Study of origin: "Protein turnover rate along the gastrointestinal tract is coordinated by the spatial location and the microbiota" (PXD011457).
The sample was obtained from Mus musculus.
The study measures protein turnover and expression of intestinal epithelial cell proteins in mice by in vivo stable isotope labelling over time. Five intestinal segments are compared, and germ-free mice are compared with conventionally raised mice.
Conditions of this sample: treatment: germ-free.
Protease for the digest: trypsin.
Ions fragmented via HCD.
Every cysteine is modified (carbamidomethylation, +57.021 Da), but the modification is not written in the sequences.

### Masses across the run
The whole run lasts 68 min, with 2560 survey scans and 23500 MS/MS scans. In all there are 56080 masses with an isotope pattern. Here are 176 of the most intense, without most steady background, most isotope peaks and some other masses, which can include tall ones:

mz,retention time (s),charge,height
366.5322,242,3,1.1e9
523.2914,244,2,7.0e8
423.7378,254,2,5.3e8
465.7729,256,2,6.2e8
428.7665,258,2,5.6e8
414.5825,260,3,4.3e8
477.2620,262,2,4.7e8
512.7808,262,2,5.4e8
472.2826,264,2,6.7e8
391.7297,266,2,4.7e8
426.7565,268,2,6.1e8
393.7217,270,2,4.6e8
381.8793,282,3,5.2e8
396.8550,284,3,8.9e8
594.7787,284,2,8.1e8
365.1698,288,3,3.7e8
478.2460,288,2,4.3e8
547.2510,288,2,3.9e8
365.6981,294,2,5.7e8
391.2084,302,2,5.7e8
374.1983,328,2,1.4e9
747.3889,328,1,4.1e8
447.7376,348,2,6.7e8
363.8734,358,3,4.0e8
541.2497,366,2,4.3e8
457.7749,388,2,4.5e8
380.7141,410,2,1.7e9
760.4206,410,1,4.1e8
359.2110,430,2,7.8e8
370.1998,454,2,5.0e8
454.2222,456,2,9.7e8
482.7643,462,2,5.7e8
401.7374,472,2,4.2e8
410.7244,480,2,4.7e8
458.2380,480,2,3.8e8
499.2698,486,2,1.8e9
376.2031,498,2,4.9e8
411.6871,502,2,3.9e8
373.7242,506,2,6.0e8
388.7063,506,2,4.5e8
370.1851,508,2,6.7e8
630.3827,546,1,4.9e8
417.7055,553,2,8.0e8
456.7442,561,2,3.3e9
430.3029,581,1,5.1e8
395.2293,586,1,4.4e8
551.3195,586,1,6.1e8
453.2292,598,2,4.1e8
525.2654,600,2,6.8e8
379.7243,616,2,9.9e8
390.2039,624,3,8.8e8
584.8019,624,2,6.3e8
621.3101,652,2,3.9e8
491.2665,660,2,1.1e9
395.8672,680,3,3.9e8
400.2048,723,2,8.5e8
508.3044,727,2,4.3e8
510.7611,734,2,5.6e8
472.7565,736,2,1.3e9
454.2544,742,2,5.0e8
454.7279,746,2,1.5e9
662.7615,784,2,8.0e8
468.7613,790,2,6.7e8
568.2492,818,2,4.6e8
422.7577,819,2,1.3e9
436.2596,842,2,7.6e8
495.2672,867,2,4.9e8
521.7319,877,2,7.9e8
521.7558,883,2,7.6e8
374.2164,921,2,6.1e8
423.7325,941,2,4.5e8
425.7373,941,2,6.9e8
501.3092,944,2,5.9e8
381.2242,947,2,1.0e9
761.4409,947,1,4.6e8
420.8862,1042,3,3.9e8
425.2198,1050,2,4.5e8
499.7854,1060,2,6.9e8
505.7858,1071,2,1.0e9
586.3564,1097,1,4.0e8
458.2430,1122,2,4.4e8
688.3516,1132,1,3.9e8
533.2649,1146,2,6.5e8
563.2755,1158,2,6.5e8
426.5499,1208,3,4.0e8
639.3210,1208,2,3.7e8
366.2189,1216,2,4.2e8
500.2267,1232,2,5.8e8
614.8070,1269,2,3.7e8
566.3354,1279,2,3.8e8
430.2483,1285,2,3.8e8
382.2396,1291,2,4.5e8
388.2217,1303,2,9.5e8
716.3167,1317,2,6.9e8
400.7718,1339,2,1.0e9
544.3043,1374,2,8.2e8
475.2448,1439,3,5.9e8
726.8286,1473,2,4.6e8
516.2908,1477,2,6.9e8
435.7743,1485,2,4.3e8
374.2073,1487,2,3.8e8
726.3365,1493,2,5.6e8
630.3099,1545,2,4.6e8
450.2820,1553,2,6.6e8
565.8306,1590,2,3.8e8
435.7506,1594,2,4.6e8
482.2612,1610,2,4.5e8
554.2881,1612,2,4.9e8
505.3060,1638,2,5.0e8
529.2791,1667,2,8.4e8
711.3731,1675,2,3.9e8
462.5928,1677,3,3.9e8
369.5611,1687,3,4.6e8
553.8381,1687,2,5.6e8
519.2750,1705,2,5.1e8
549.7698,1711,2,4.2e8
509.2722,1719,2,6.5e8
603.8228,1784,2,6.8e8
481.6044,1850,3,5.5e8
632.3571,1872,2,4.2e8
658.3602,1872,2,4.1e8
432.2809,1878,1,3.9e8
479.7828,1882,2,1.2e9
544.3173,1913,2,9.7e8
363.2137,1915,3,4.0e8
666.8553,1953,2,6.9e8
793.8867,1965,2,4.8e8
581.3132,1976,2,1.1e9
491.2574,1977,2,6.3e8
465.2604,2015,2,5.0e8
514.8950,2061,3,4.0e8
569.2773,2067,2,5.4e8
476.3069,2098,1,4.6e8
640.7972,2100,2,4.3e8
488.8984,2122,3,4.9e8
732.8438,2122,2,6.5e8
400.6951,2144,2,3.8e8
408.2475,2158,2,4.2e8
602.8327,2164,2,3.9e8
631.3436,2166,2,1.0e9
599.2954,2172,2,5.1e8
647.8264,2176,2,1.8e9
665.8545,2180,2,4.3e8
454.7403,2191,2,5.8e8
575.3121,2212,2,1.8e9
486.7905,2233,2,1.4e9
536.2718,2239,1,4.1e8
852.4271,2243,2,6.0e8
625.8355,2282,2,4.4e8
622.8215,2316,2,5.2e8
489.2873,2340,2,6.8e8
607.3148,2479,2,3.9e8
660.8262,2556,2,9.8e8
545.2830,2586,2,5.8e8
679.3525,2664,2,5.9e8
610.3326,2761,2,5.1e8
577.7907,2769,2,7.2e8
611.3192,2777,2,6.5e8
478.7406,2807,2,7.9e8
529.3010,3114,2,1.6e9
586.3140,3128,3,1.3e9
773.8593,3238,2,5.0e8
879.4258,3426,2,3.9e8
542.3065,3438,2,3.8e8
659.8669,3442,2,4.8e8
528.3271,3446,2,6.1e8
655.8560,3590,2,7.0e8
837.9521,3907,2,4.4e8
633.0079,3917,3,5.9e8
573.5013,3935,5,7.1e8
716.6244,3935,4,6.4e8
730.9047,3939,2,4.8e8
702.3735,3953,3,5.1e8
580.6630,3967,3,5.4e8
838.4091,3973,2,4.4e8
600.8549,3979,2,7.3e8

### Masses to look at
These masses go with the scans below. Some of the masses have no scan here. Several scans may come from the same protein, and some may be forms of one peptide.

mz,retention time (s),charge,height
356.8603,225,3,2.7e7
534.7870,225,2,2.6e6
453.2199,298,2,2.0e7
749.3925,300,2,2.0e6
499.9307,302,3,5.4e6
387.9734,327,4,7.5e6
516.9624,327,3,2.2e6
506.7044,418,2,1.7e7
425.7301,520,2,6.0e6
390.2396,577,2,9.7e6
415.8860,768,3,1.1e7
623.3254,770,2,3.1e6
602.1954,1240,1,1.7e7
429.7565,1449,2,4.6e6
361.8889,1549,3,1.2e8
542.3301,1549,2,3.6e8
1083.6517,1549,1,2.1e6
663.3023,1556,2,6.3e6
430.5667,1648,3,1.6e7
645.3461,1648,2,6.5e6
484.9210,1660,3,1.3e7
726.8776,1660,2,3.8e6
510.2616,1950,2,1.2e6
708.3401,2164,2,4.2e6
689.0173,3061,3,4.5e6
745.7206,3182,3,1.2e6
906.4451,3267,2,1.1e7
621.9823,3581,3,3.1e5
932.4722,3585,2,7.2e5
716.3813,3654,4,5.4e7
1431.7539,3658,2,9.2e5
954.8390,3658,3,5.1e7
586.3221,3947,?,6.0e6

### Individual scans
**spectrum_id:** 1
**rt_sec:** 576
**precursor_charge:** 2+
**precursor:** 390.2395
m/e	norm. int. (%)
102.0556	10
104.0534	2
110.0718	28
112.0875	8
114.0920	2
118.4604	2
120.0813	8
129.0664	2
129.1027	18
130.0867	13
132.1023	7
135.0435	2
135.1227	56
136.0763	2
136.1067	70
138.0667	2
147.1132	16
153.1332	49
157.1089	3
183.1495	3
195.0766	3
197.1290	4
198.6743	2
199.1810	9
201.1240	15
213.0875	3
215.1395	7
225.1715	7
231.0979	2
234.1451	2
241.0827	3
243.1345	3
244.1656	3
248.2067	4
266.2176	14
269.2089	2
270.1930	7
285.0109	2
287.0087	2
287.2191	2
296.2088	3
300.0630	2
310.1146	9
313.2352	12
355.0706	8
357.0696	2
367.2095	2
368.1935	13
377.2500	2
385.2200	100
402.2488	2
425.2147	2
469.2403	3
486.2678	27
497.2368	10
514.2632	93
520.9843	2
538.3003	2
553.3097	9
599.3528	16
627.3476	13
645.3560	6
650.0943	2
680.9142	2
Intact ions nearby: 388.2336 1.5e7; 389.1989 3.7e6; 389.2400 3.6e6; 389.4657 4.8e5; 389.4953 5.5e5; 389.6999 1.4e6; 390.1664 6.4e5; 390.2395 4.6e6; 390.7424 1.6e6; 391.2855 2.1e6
First choice: TVQGQLK[Label:13C(6)] (confidence 75%)
Source protein: Myosin, heavy polypeptide 13, skeletal muscle (Myh13, B1AR69), if the peptide is right
Explained peaks: 135.12 y1-H2O, 136.11 y1-NH3, 153.13 y1, 201.12 b2, 248.21 y2-H2O, 266.22 y2, 368.19 b4-H2O, 377.25 y3-NH3, 486.27 a5, 497.24 b5-NH3, 514.26 b5, 599.35 a6, 627.35 b6

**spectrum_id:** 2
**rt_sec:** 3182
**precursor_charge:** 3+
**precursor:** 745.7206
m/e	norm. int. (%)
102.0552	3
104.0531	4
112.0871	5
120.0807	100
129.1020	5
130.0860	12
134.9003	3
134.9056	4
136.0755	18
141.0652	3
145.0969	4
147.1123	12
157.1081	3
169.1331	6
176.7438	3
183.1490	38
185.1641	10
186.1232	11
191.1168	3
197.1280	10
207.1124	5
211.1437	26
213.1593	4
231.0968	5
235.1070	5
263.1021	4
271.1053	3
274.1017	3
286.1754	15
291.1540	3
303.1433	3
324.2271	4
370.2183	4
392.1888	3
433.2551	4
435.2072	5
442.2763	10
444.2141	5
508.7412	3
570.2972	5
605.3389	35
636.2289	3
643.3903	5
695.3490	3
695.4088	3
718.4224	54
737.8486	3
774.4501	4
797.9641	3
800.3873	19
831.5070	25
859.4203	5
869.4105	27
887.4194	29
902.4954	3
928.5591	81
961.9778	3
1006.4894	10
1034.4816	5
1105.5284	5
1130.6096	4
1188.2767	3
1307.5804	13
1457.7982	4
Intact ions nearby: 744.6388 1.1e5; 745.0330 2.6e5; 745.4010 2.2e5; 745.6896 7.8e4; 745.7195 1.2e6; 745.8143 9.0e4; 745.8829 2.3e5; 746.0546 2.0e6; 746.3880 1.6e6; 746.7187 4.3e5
First choice: NVREATESFASDPILYRPVA (confidence 99%)
Source protein: Pyruvate kinase PKM (Pkm, P52480)
Explained peaks: 102.06 imm E, 112.09 imm R-NH3, 120.08 imm F, 136.08 imm Y, 169.13 PV-CO internal, 183.15 PI-CO internal, 186.12 a2, 197.13 PV internal, 207.11 SF-CO internal, 211.14 PI internal, 231.10 TE internal, 235.11 SF internal, 274.10 ASD internal, 286.18 y3, 324.23 PIL internal, 370.22 b3, 433.26 LYR internal, 435.21 b8-H2O++, 442.28 y4, 444.21 b8++, 508.74 b9-H2O++, 570.30 b5, 605.34 y5, 643.39 PILYR internal, 718.42 y6, 800.39 b7, 831.51 y7, 859.42 a8, 869.41 b8-H2O, 887.42 b8, 928.56 y8, 1006.49 a9, 1034.48 b9, 1105.53 b10, 1130.61 y10, 1307.58 b12

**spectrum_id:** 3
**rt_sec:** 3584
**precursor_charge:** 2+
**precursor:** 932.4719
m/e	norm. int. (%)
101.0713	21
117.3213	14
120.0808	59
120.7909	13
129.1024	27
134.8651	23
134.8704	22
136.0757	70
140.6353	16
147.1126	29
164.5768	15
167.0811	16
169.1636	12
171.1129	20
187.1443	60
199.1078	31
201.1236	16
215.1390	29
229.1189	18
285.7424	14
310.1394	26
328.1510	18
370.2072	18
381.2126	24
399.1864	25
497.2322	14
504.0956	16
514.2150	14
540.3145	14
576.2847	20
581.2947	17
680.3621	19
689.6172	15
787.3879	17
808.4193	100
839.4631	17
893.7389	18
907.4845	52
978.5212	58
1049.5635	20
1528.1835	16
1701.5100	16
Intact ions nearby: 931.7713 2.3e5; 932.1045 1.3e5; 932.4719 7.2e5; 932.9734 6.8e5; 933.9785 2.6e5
First choice: ITSDPTEAAAVGAVEASFK (confidence 99%)
Source protein: Pyruvate kinase PKM (Pkm, P52480)
Explained peaks: 120.08 imm F, 129.10 y1-H2O, 147.11 y1, 171.11 AV internal, 187.14 a2, 199.11 PT internal, 201.12 VE-CO internal, 215.14 b2, 229.12 VE internal, 310.14 PTE-H2O internal, 328.15 PTE internal, 381.21 y3, 399.19 b4-H2O, 581.29 y5, 680.36 y6, 808.42 y8, 907.48 y9, 978.52 y10, 1049.56 y11

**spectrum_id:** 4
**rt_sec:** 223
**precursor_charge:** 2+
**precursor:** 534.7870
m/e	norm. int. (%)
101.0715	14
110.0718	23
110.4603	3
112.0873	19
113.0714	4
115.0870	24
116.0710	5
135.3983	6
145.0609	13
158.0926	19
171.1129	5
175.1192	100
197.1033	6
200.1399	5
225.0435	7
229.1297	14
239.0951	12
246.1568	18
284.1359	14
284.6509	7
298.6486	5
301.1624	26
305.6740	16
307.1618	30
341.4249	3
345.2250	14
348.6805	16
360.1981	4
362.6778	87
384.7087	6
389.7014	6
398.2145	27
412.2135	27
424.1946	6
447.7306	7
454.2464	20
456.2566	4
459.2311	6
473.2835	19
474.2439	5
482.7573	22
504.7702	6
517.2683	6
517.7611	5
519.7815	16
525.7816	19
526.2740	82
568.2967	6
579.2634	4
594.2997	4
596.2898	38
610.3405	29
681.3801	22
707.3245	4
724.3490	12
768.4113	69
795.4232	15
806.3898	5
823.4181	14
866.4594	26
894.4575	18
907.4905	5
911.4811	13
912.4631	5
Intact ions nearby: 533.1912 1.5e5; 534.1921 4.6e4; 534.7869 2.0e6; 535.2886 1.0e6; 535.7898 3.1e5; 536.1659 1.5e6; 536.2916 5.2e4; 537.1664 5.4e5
First choice: SGRSAHQVAR (confidence 99%)
Source protein: Pyruvate kinase PKM (Pkm, P52480)
Explained peaks: 101.07 imm Q, 110.07 imm H, 112.09 imm R-NH3, 145.06 b2, 158.09 y1-NH3, 171.11 VA internal, 175.12 y1, 229.13 y2-NH3, 246.16 y2, 284.14 b3-NH3, 298.65 b6++, 301.16 b3, 305.67 y5++, 345.23 y3, 362.68 b7++, 384.71 y7++, 412.21 b8++, 424.19 SAHQ internal, 447.73 b9++, 454.25 y8-NH3++, 456.26 y4-NH3, 459.23 b5, 473.28 y4, 482.76 y9-NH3++, 525.78 precursor-H2O++, 526.27 precursor-NH3++, 568.30 a6, 579.26 b6-NH3, 596.29 b6, 610.34 y5, 681.38 y6, 707.32 b7-NH3, 724.35 b7, 768.41 y7, 795.42 a8, 806.39 b8-NH3, 823.42 b8, 866.46 a9, 894.46 b9, 907.49 y8-NH3

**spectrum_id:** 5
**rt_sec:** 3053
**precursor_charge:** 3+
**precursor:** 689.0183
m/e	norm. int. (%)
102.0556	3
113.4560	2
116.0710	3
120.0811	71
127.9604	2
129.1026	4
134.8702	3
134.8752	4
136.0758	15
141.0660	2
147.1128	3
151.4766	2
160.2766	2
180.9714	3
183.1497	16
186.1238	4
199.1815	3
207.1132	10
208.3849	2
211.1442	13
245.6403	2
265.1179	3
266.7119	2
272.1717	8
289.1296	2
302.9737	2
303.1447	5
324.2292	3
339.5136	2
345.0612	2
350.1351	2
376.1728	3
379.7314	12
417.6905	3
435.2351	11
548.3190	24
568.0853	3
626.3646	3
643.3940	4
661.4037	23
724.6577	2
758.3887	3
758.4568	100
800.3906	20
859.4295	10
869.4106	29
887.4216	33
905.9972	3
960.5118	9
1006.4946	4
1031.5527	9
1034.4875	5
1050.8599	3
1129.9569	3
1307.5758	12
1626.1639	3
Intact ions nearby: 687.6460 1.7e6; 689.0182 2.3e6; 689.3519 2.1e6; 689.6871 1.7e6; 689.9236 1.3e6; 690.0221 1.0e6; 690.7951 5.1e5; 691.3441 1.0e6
Against scan 2, this peptide measures about 170.11 Da lighter. Recurring here: that scan's b7, b8, b9 and b12. Shifted by that mass: that scan's y3 to 116.07 (y1 here), y4 to 272.17 (y2 here), y5 to 435.24 (y3 here), y6 to 548.32 (y4 here), y7 to 661.40 (y5 here).
First choice: NVREATESFASDPILYRP (confidence 99%)
Source protein: Pyruvate kinase PKM (Pkm, P52480)
Explained peaks: 102.06 imm E, 116.07 y1, 120.08 imm F, 136.08 imm Y, 183.15 PI-CO internal, 186.12 a2, 211.14 PI internal, 272.17 y2, 324.23 PIL internal, 379.73 y6++, 435.24 y3, 548.32 y4, 643.39 PILYR internal, 661.40 y5, 758.46 y6, 800.39 b7, 859.43 a8, 869.41 b8-H2O, 887.42 b8, 960.51 y8, 1006.49 a9, 1031.55 y9, 1034.49 b9, 1307.58 b12

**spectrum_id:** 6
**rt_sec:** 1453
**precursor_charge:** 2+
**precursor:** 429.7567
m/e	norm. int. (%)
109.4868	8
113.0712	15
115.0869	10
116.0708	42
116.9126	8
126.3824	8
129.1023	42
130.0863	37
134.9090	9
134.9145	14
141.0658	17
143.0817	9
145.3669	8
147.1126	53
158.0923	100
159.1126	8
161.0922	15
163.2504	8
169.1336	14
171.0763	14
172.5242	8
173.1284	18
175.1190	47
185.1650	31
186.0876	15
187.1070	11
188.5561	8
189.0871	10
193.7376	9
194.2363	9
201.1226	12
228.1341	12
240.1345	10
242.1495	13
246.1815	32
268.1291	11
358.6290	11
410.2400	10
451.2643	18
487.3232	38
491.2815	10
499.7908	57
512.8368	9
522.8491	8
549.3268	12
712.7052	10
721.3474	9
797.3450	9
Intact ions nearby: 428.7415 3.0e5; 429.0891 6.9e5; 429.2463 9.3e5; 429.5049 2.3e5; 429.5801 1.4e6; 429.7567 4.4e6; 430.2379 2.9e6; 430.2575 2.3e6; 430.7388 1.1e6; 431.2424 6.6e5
First choice: none found

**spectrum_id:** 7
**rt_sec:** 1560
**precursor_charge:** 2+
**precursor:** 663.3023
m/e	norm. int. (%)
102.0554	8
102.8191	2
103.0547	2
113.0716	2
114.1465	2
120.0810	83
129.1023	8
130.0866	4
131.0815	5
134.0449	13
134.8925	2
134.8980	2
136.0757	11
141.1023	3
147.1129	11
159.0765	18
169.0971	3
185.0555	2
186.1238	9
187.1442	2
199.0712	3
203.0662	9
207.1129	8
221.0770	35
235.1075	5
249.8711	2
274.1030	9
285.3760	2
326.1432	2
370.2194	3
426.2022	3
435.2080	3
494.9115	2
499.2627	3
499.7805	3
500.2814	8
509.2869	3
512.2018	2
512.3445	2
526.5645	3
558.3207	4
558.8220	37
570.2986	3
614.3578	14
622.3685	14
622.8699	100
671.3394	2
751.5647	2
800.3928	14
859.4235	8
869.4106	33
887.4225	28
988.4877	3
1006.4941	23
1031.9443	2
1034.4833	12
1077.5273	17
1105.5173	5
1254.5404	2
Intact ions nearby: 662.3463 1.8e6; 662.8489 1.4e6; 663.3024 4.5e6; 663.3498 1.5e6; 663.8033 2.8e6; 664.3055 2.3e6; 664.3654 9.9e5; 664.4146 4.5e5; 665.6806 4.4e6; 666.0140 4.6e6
Compared with scan 5, this peptide measures about 739.44 Da lighter. Recurring here: that scan's b7, b8 and b9.
First choice: NVREATESFASD (confidence 99%)
Source protein: Pyruvate kinase PKM (Pkm, P52480)
Explained peaks: 102.06 imm E, 120.08 imm F, 131.08 AS-CO internal, 134.04 y1, 159.08 AS internal, 186.12 a2, 203.07 y2-H2O, 207.11 SF-CO internal, 221.08 y2, 235.11 SF internal, 274.10 y3-H2O, 370.22 b3, 435.21 b8-H2O++, 499.26 b4, 570.30 b5, 800.39 b7, 859.42 a8, 869.41 b8-H2O, 887.42 b8, 1006.49 a9, 1034.48 b9, 1077.53 a10, 1105.52 b10

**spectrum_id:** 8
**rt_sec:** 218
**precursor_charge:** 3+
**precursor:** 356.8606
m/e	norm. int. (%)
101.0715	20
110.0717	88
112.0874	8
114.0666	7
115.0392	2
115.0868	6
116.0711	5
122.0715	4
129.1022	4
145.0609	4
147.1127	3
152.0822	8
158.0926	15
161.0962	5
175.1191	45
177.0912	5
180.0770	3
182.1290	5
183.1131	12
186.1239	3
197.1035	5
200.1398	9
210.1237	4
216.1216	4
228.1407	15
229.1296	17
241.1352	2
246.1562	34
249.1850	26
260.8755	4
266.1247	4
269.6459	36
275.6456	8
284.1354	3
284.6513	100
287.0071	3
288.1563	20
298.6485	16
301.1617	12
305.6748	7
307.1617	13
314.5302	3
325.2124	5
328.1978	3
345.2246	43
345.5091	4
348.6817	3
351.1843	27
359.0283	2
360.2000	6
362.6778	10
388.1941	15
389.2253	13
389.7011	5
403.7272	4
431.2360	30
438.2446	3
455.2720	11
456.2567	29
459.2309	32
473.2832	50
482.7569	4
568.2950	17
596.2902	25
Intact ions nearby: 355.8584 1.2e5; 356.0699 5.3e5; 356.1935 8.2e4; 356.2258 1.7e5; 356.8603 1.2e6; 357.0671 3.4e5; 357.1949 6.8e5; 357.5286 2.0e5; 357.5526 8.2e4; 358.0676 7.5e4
Same neutral mass as scan 4, in a different charge state and at about the same time. Recurring here: scan 4's b6, b6++, b7++, y1, y2, y3, y4 and y5++.
First choice: SGRSAHQVAR (confidence 99%)
Source protein: Pyruvate kinase PKM (Pkm, P52480)
Explained peaks: 101.07 imm Q, 110.07 imm H, 112.09 imm R-NH3, 145.06 b2, 158.09 y1-NH3, 175.12 y1, 229.13 y2-NH3, 246.16 y2, 266.12 HQ internal, 284.14 b3-NH3, 298.65 b6++, 301.16 b3, 305.67 y5++, 328.20 y3-NH3, 345.22 y3, 351.18 precursor-NH3+++, 360.20 a4, 362.68 b7++, 388.19 b4, 431.24 a5, 455.27 y4-H2O, 456.26 y4-NH3, 459.23 b5, 473.28 y4, 482.76 y9-NH3++, 568.30 a6, 596.29 b6

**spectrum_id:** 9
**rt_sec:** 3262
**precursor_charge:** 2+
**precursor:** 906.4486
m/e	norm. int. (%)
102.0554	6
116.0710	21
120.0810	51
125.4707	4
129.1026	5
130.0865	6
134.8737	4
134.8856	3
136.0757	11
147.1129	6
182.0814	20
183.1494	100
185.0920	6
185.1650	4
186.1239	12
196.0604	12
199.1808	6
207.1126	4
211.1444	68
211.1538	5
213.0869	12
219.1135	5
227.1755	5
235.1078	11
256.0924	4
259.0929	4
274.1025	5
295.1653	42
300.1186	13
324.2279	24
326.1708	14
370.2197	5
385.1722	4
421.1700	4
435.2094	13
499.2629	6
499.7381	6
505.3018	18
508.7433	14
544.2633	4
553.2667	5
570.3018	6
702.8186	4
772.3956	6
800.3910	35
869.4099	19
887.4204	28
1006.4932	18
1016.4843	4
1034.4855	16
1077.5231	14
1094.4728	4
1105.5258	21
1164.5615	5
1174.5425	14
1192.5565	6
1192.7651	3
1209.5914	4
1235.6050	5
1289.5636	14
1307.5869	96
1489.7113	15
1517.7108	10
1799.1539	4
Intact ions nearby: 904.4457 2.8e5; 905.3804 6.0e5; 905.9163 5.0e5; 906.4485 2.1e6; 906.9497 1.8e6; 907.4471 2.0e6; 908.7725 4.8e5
Against scan 5, the neutral mass is about 253.15 Da lighter. Recurring here: scan 5's b7, b8, b9 and b12. Moved by the same mass: that scan's y3 to 182.08 (y1 here), y4 to 295.17 (y2 here), y6 to 505.30 (y4 here).
First choice: NVREATESFASDPILY (confidence 99%)
Source protein: Pyruvate kinase PKM (Pkm, P52480)
Explained peaks: 102.06 imm E, 120.08 imm F, 136.08 imm Y, 182.08 y1, 183.15 PI-CO internal, 185.09 DP-CO internal, 186.12 a2, 199.18 IL-CO internal, 207.11 SF-CO internal, 211.14 PI internal, 213.09 DP internal, 219.11 FA internal, 227.18 IL internal, 235.11 SF internal, 256.09 ASD-H2O internal, 274.10 ASD internal, 295.17 y2, 300.12 SDP internal, 324.23 PIL internal, 326.17 DPI internal, 370.22 b3, 421.17 FASD internal, 435.21 b8-H2O++, 499.26 b4, 505.30 y4, 508.74 b9-H2O++, 544.26 b10-H2O++, 553.27 b10++, 570.30 b5, 702.82 b13++, 772.40 a7, 800.39 b7, 869.41 b8-H2O, 887.42 b8, 1006.49 a9, 1016.48 b9-H2O, 1034.49 b9, 1105.53 b10, 1164.56 a11, 1174.54 b11-H2O, 1192.56 b11, 1289.56 b12-H2O, 1307.59 b12, 1517.71 b14

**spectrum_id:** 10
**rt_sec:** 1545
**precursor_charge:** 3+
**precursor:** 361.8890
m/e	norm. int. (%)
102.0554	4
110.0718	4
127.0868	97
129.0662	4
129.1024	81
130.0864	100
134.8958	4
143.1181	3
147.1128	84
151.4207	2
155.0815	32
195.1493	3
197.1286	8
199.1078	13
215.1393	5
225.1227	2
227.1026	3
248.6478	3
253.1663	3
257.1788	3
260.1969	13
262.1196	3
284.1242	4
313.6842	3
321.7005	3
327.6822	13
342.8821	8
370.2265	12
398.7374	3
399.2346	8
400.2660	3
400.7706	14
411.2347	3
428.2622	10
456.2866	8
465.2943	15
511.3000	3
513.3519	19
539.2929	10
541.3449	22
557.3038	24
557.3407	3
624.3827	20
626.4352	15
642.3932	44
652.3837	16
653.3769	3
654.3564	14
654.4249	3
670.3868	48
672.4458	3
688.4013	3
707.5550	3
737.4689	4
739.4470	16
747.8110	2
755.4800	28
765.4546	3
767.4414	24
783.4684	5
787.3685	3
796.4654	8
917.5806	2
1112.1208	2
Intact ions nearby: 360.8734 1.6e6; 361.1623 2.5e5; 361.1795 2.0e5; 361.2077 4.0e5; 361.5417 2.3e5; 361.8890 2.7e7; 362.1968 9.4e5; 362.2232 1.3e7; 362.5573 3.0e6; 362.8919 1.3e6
First choice: GPEIRTGLIK (confidence 99%)
Source protein: Pyruvate kinase PKM (Pkm, P52480)
Explained peaks: 102.06 imm E, 127.09 a2, 129.10 y1-H2O, 130.09 y1-NH3, 147.11 y1, 155.08 b2, 199.11 PE-CO internal, 227.10 PE internal, 260.20 y2, 284.12 b3, 327.68 b6++, 342.88 y9+++, 399.23 EIR internal, 400.77 y7++, 428.26 IRTG internal, 456.29 y8-H2O++, 465.29 y8++, 654.36 b6

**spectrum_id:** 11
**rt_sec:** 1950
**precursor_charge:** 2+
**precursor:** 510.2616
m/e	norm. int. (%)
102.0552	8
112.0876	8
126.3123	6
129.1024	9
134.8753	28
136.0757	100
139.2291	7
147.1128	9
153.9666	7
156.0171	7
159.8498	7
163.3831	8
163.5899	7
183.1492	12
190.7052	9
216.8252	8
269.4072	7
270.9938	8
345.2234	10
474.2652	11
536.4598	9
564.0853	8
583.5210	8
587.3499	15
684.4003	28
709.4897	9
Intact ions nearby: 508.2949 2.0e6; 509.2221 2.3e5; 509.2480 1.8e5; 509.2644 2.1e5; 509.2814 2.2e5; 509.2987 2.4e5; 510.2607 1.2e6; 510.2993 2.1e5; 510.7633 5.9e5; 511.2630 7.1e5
First choice: GDYPLEAVR (confidence 90%)
Source protein: Pyruvate kinase PKM (Pkm, P52480)
Explained peaks: 102.06 imm E, 112.09 imm R-NH3, 136.08 imm Y, 345.22 y3, 474.27 y4, 587.35 y5, 684.40 y6

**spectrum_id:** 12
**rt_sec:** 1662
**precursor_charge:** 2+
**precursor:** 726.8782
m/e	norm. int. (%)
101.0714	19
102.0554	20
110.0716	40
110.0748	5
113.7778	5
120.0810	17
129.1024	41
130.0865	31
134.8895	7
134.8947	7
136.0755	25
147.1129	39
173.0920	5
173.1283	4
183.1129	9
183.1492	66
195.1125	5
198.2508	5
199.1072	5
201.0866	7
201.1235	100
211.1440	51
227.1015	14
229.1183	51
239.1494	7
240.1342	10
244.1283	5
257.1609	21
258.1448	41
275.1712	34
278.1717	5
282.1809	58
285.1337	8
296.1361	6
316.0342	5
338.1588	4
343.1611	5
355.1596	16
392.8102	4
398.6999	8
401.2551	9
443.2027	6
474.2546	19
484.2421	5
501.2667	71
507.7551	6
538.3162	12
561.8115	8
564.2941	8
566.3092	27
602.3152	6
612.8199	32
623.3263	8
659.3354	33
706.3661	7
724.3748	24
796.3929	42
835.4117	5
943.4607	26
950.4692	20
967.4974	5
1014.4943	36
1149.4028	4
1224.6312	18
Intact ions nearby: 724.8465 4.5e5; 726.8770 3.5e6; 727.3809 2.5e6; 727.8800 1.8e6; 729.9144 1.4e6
First choice: VEPLAFHGTPEQK (confidence 99%)
Source protein: Beta-hexosaminidase subunit alpha (Hexa, P29416)
Explained peaks: 101.07 imm Q, 102.06 imm E, 110.07 imm H, 120.08 imm F, 129.10 y1-H2O, 130.09 y1-NH3, 147.11 y1, 183.15 PL-CO internal, 199.11 TP internal, 201.12 a2, 211.14 PL internal, 227.10 EP internal, 229.12 b2, 257.16 y2-H2O, 258.14 y2-NH3, 275.17 y2, 282.18 PLA internal, 285.13 FH internal, 296.14 HGT internal, 355.16 PEQ internal, 398.70 y7++, 443.20 FHGT internal, 484.24 y4-NH3, 501.27 y4, 507.76 y9++, 564.29 y10++, 566.31 PLAFH internal, 602.32 y5, 612.82 y11++, 623.33 PLAFHG internal, 659.34 y6, 796.39 y7, 943.46 y8, 1014.49 y9, 1224.63 y11

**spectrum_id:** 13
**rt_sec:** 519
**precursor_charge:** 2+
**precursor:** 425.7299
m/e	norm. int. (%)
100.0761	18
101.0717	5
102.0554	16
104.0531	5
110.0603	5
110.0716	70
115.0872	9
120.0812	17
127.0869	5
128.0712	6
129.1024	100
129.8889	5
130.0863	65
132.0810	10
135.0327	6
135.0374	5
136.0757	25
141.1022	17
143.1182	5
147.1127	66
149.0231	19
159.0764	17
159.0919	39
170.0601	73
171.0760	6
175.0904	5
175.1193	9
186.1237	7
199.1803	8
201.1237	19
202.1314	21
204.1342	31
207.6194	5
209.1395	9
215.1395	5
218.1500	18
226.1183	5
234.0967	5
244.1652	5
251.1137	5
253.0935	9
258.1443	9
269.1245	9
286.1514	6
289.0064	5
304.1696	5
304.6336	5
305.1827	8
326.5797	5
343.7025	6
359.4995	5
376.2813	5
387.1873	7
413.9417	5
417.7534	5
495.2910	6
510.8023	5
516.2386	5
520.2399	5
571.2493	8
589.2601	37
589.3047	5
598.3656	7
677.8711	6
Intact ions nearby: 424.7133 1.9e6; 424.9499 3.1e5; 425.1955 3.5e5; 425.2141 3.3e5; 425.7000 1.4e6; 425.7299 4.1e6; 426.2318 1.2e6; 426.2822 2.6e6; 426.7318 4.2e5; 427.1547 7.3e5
First choice: no reliable match

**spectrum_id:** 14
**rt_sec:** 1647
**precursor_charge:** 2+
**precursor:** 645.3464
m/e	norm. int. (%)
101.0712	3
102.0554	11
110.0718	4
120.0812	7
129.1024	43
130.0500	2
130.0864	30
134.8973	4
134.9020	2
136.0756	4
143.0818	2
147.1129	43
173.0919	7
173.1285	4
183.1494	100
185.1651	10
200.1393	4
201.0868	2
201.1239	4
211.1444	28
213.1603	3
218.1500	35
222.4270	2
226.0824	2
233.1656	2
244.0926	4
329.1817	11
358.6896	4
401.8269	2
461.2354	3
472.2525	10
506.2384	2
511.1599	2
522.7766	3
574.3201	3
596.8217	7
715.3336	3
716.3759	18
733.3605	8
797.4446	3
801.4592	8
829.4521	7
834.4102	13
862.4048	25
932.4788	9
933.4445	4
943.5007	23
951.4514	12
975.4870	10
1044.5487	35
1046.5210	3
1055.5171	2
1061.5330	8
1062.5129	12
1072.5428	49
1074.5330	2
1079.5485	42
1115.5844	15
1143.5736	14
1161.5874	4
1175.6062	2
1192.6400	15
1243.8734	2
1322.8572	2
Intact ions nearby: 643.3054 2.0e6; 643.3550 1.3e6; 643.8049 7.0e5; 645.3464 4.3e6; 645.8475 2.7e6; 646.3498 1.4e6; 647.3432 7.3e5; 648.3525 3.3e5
First choice: PIFSRDLNEAK (confidence 99%)
Source protein: NADH dehydrogenase [ubiquinone] 1 alpha subcomplex subunit 6 (Ndufa6, Q9CQZ5)
Explained peaks: 102.06 imm E, 120.08 imm F, 129.10 y1-H2O, 130.09 y1-NH3, 147.11 y1, 173.09 EA-CO internal, 183.15 a2, 200.14 y2-H2O, 201.09 EA internal, 201.12 y2-NH3, 211.14 b2, 218.15 y2, 226.08 NE-H2O internal, 244.09 NE internal, 329.18 y3-H2O, 358.69 b6++, 461.24 y4, 472.25 b8++, 506.24 FSRD internal, 574.32 y5, 596.82 y10++, 716.38 b6, 801.46 a7, 829.45 b7, 932.48 y8, 943.50 b8, 1044.55 a9, 1055.52 b9-NH3, 1061.53 y9-H2O, 1062.51 y9-NH3, 1072.54 b9, 1079.55 y9, 1115.58 a10, 1143.57 b10, 1175.61 y10-NH3, 1192.64 y10

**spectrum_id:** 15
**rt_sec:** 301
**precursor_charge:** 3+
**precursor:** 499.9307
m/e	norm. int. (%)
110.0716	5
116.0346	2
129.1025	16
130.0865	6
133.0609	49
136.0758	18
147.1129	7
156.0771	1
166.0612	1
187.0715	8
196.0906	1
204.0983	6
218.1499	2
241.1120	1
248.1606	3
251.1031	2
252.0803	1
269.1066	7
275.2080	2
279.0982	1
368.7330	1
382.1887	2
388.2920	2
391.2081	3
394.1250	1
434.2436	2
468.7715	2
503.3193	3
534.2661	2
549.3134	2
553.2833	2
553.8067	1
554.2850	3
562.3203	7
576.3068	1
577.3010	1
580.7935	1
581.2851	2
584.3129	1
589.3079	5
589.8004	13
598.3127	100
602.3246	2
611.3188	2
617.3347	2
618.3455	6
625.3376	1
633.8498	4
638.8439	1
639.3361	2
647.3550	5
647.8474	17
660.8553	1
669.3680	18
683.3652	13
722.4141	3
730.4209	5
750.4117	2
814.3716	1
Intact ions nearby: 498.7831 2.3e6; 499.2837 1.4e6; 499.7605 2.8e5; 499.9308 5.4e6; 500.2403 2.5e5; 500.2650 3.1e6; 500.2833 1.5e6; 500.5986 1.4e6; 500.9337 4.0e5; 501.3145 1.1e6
First choice: KPRPTRAEGSDVAN (confidence 90%)
Source protein: Pyruvate kinase PKM (Pkm, P52480)
Explained peaks: 116.03 y1-NH3, 133.06 y1, 187.07 y2-NH3, 204.10 y2, 368.73 b6++, 468.77 b8++, 589.31 b11-H2O++, 589.80 b11-NH3++, 598.31 b11++, 638.84 b12-H2O++, 639.34 b12-NH3++, 647.85 b12++, 683.37 b13++

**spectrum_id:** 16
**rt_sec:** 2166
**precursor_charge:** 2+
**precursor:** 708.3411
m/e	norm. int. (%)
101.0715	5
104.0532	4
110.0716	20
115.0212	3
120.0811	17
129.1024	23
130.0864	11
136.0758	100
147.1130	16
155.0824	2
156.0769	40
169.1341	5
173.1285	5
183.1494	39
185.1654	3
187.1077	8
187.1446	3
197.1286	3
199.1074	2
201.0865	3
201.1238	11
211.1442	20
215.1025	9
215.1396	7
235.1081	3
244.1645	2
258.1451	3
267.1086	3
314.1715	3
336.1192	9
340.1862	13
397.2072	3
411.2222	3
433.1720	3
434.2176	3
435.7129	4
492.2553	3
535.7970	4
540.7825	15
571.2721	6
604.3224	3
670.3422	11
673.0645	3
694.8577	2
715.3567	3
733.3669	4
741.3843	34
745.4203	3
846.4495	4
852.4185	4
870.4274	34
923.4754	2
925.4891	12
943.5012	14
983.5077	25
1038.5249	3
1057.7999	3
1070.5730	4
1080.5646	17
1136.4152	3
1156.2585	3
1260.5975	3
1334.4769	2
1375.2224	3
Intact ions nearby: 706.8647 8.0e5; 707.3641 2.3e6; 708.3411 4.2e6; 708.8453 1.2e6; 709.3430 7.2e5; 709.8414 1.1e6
Compared with scan 11, this peptide measures about 396.16 Da heavier. Moved by the same mass: scan 11's y3 to 741.38 (y6 here), y4 to 870.43 (y7 here), y5 to 983.51 (y8 here), y6 to 1080.56 (y9 here).
First choice: GDYPLEAVRMQH (confidence 99%)
Source protein: Pyruvate kinase PKM (Pkm, P52480)
Explained peaks: 101.07 imm Q, 104.05 imm M, 110.07 imm H, 136.08 imm Y, 156.08 y1, 183.15 PL-CO internal, 201.09 EA internal, 211.14 PL internal, 267.11 y2-NH3, 314.17 LEA internal, 336.12 b3, 340.19 PLE internal, 411.22 PLEA internal, 433.17 b4, 435.71 y7++, 492.26 y8++, 540.78 y9++, 571.27 y4, 670.34 y5, 741.38 y6, 852.42 y7-H2O, 870.43 y7, 983.51 y8, 1080.56 y9, 1260.60 b11

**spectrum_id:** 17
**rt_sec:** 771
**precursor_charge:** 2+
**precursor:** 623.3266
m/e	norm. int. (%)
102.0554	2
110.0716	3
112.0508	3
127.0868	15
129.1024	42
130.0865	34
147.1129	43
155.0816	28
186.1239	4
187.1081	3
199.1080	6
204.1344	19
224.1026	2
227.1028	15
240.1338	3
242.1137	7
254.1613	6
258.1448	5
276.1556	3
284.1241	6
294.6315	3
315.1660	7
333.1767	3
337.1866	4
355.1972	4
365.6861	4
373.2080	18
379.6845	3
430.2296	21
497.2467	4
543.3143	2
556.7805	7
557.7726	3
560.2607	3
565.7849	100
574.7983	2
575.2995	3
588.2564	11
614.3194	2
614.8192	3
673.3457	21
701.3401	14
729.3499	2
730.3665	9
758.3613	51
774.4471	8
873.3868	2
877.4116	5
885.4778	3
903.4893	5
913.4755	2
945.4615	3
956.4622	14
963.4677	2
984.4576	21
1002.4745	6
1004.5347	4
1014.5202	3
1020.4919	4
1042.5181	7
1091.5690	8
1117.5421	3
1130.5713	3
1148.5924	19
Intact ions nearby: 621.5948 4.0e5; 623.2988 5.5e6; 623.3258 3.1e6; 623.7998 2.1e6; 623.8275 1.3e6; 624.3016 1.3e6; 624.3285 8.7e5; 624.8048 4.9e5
First choice: PGSTETRALEGK (confidence 99%)
Source protein: Lupus La protein homolog (Ssb, P32067)
Explained peaks: 102.06 imm E, 127.09 a2, 129.10 y1-H2O, 130.09 y1-NH3, 147.11 y1, 155.08 b2, 186.12 y2-H2O, 187.11 y2-NH3, 204.13 y2, 224.10 b3-H2O, 242.11 b3, 315.17 y3-H2O, 333.18 y3, 574.80 y11++, 575.30 y11++ 13C, 614.32 precursor-H2O++, 614.82 precursor-H2O++ 13C, 729.35 b7, 774.45 y7, 885.48 y8-H2O, 903.49 y8, 913.48 b9, 1004.53 y9, 1014.52 a10, 1042.52 b10, 1091.57 y10, 1130.57 y11-H2O, 1148.59 y11

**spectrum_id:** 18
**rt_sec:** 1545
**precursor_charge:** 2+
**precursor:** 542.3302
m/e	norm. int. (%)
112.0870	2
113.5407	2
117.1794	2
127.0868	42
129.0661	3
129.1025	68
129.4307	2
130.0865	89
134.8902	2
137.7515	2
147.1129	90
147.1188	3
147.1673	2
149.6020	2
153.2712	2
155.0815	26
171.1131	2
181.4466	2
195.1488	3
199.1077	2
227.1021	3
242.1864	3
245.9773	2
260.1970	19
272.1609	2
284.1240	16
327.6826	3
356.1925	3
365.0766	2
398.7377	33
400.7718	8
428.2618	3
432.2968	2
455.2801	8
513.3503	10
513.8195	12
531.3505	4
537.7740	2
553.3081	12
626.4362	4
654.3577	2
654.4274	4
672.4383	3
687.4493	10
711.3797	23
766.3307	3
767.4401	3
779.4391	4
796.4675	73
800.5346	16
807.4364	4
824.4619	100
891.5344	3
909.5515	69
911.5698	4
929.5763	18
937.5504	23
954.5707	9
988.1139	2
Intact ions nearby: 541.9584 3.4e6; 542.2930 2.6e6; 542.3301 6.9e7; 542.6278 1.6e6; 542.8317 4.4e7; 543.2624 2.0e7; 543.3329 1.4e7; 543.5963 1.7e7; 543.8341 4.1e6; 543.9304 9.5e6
Same neutral mass as scan 10, in a different charge state and at about the same time. Recurring here: that scan's b2, b3, b6, b6++, y1, y2 and y7++.
First choice: GPEIRTGLIK (confidence 99%)
Source protein: Pyruvate kinase PKM (Pkm, P52480)
Explained peaks: 112.09 imm R-NH3, 127.09 a2, 129.10 y1-H2O, 130.09 y1-NH3, 147.11 y1, 155.08 b2, 171.11 GL internal, 199.11 PE-CO internal, 227.10 PE internal, 242.19 y2-H2O, 260.20 y2, 272.16 TGL internal, 284.12 b3, 327.68 b6++, 356.19 b7++, 400.77 y7++, 428.26 IRTG internal, 513.82 y9++, 531.35 y5, 553.31 b5, 654.36 b6, 687.45 y6, 711.38 b7, 796.47 a8, 800.53 y7, 807.44 b8-NH3, 824.46 b8, 909.55 a9, 911.57 y8-H2O, 929.58 y8, 937.55 b9

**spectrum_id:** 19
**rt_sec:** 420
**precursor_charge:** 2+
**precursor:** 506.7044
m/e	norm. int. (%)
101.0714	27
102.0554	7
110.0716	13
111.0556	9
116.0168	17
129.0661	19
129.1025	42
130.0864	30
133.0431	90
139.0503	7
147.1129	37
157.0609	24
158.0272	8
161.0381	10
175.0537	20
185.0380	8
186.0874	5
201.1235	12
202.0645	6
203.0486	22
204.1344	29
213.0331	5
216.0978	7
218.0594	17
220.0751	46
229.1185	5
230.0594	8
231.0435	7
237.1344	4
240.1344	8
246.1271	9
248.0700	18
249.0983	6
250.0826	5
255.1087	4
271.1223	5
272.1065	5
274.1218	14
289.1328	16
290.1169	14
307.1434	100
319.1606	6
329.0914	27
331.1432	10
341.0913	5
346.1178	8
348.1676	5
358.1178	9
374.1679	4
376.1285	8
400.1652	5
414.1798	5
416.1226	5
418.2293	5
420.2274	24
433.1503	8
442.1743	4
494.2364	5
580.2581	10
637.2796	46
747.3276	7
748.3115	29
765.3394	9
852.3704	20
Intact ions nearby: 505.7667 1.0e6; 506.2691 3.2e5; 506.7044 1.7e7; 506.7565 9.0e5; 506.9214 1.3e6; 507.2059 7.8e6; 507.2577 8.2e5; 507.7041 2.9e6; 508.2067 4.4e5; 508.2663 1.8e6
First choice: CSQGCICK (confidence 99%)
Source protein: Metallothionein-2 (Mt2, P02798)
Explained peaks: 101.07 imm Q, 129.10 y1-H2O, 130.09 y1-NH3, 133.04 a1, 147.11 y1, 186.09 QG internal, 216.10 SQ internal, 218.06 GC internal, 220.08 a2, 230.06 b2-H2O, 246.13 CI-CO internal, 248.07 b2, 274.12 CI internal, 289.13 y2-H2O, 290.12 y2-NH3, 307.14 y2, 331.14 GCI internal, 346.12 QGC internal, 358.12 b3-H2O, 376.13 b3, 416.12 b4-NH3, 420.23 y3, 433.15 b4, 580.26 y4, 637.28 y5, 748.31 y6-NH3, 765.34 y6, 852.37 y7

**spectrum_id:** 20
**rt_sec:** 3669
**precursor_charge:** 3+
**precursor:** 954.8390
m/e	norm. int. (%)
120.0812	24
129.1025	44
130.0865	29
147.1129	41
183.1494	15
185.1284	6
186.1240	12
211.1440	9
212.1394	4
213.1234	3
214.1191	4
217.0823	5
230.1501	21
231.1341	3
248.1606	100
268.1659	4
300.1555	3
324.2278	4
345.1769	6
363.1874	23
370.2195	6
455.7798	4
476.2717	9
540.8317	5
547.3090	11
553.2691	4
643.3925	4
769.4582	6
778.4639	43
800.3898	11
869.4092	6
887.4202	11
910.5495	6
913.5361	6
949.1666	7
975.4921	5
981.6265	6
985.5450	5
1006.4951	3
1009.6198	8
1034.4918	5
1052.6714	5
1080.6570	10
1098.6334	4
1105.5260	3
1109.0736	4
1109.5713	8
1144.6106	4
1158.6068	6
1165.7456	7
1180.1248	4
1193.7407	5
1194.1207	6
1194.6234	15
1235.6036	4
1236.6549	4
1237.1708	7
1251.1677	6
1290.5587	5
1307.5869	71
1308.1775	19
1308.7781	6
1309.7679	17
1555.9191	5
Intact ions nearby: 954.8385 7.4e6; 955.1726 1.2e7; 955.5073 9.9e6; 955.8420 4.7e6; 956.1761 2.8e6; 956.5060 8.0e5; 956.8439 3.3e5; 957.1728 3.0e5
Relative to scan 2, this peptide measures about 627.36 Da heavier. Shared peaks include scan 2's b3, b7, b8, b9, b10 and b12. Moved by the same mass: scan 2's y3 to 913.54 (y9 here), y8 to 1555.92 (y14 here).
First choice: NVREATESFASDPILYRPVAVALDTK (confidence 99%)
Source protein: Pyruvate kinase PKM (Pkm, P52480)
Explained peaks: 120.08 imm F, 129.10 y1-H2O, 130.09 y1-NH3, 147.11 y1, 183.15 PI-CO internal, 185.13 AL internal, 186.12 a2, 211.14 PI internal, 214.12 b2, 217.08 ES internal, 230.15 y2-H2O, 231.13 y2-NH3, 248.16 y2, 268.17 PVA internal, 300.16 ALD internal, 324.23 PIL internal, 345.18 y3-H2O, 363.19 y3, 370.22 b3, 476.27 y4, 547.31 y5, 553.27 b10++, 643.39 PILYR internal, 769.46 y14-H2O++, 778.46 y14++, 800.39 b7, 869.41 b8-H2O, 887.42 b8, 913.54 y9, 949.17 precursor-NH3+++, 975.49 b17++, 1006.50 a9, 1034.49 b9, 1105.53 b10, 1109.07 b20++, 1109.57 b20++ 13C, 1158.61 b21++, 1194.12 b22++, 1194.62 b22++ 13C, 1290.56 b12-NH3, 1307.59 b12, 1308.18 b24++, 1555.92 y14

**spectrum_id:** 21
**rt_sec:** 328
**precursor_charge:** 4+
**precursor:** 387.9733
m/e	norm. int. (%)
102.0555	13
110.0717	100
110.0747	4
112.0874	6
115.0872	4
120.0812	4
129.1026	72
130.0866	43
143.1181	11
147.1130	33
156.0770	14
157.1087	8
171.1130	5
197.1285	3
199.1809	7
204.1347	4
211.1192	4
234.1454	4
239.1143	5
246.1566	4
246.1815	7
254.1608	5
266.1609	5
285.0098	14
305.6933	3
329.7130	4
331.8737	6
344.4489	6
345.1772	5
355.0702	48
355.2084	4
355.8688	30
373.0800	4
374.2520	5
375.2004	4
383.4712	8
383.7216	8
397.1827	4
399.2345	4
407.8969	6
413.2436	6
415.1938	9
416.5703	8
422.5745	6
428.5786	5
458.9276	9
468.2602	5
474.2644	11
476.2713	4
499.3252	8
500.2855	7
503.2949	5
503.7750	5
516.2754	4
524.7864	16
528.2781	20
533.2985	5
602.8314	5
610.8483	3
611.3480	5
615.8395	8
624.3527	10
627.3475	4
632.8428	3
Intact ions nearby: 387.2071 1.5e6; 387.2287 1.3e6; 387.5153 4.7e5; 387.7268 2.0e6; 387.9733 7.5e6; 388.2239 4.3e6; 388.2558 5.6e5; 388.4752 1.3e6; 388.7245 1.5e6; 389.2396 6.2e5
First choice: RPTVRPRSDVTHK (confidence 98%)
Source protein: NADH dehydrogenase [ubiquinone] iron-sulfur protein 3, mitochondrial (Ndufs3, Q9DCT2)
Explained peaks: 110.07 imm H, 112.09 imm R-NH3, 129.10 y1-H2O, 130.09 y1-NH3, 147.11 y1, 211.12 TH-CO internal, 239.11 TH internal, 254.16 b2, 266.16 y2-H2O, 305.69 b5++, 355.21 b3, 355.87 b9+++, 383.47 precursor-H2O++++, 383.72 precursor-H2O++++ 13C, 422.57 b11+++, 468.26 b12+++, 524.79 b9-NH3++, 533.30 b9++, 624.35 b11-H2O++

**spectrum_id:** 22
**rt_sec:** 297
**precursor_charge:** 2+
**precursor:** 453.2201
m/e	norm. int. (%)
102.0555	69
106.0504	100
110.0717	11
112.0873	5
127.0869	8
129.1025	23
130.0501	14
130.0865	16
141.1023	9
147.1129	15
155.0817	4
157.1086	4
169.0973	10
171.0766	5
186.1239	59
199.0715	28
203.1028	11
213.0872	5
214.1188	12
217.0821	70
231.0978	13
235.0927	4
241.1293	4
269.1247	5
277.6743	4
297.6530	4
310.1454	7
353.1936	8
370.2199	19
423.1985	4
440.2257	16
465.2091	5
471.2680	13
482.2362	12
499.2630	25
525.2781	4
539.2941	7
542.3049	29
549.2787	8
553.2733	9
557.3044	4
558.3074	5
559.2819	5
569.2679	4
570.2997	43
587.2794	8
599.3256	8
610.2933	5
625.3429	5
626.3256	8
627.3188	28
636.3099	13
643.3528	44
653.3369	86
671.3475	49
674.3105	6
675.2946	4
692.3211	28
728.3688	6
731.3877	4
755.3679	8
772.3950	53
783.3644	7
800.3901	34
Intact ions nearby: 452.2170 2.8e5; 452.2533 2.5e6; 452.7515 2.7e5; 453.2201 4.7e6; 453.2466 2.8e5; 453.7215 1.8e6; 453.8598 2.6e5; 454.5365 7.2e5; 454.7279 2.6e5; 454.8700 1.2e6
Relative to scan 7, this peptide measures about 420.16 Da lighter. Recurring here: that scan's b3, b4, b5 and b7.
First choice: NVREATES (confidence 99%)
Source protein: Pyruvate kinase PKM (Pkm, P52480)
Explained peaks: 102.06 imm E, 106.05 y1, 112.09 imm R-NH3, 186.12 a2, 203.10 TE-CO internal, 213.09 TE-H2O internal, 214.12 b2, 217.08 y2-H2O, 231.10 TE internal, 235.09 y2, 241.13 b4-H2O++, 353.19 b3-NH3, 370.22 b3, 471.27 a4, 482.24 b4-NH3, 499.26 b4, 542.30 a5, 553.27 b5-NH3, 570.30 b5, 643.35 a6, 653.34 b6-H2O, 671.35 b6, 674.31 y6-H2O, 675.29 y6-NH3, 692.32 y6, 772.40 a7, 783.36 b7-NH3, 800.39 b7

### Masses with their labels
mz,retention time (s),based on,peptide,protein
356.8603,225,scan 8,SGRSAHQVAR,Pkm
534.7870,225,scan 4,SGRSAHQVAR,Pkm
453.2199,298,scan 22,NVREATES,Pkm
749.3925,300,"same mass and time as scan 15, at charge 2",KPRPTRAEGSDVAN,Pkm
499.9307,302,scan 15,KPRPTRAEGSDVAN,Pkm
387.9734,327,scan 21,RPTVRPRSDVTHK,Ndufs3
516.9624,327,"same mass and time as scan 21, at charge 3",RPTVRPRSDVTHK,Ndufs3
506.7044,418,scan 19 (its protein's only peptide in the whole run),CSQGCICK,Mt2 (rests on one peptide)
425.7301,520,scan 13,unassigned,-
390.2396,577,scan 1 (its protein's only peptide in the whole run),TVQGQLK[Label:13C(6)] (uncertain),"Myh13, if the peptide is right (rests on one peptide)"
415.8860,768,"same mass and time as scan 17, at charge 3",PGSTETRALEGK,Ssb
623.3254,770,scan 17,PGSTETRALEGK,Ssb
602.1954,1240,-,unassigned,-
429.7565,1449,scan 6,unassigned,-
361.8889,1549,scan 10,GPEIRTGLIK,Pkm
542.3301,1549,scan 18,GPEIRTGLIK,Pkm
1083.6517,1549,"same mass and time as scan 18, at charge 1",GPEIRTGLIK,Pkm
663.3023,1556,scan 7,NVREATESFASD,Pkm
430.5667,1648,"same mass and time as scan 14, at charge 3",PIFSRDLNEAK,Ndufa6
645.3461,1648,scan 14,PIFSRDLNEAK,Ndufa6
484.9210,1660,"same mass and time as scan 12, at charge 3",VEPLAFHGTPEQK,Hexa
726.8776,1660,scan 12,VEPLAFHGTPEQK,Hexa
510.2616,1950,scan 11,GDYPLEAVR,Pkm
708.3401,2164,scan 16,GDYPLEAVRMQH,Pkm
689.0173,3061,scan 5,NVREATESFASDPILYRP,Pkm
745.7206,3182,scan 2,NVREATESFASDPILYRPVA,Pkm
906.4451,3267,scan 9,NVREATESFASDPILY,Pkm
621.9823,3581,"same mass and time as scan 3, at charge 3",ITSDPTEAAAVGAVEASFK,Pkm
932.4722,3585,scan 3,ITSDPTEAAAVGAVEASFK,Pkm
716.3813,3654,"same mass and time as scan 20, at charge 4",NVREATESFASDPILYRPVAVALDTK,Pkm
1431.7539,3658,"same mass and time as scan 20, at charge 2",NVREATESFASDPILYRPVAVALDTK,Pkm
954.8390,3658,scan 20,NVREATESFASDPILYRPVAVALDTK,Pkm
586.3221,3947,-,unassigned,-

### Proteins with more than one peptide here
- Scans 2, 3, 4, 5, 7, 8, 9, 10, 11, 15, 16, 18, 20 and 22: 12 peptides of Pyruvate kinase PKM (Pkm, P52480). These scans cover residues 90-125, 337-350, 368-379, 404-422 and 434-443 of its 531 residues.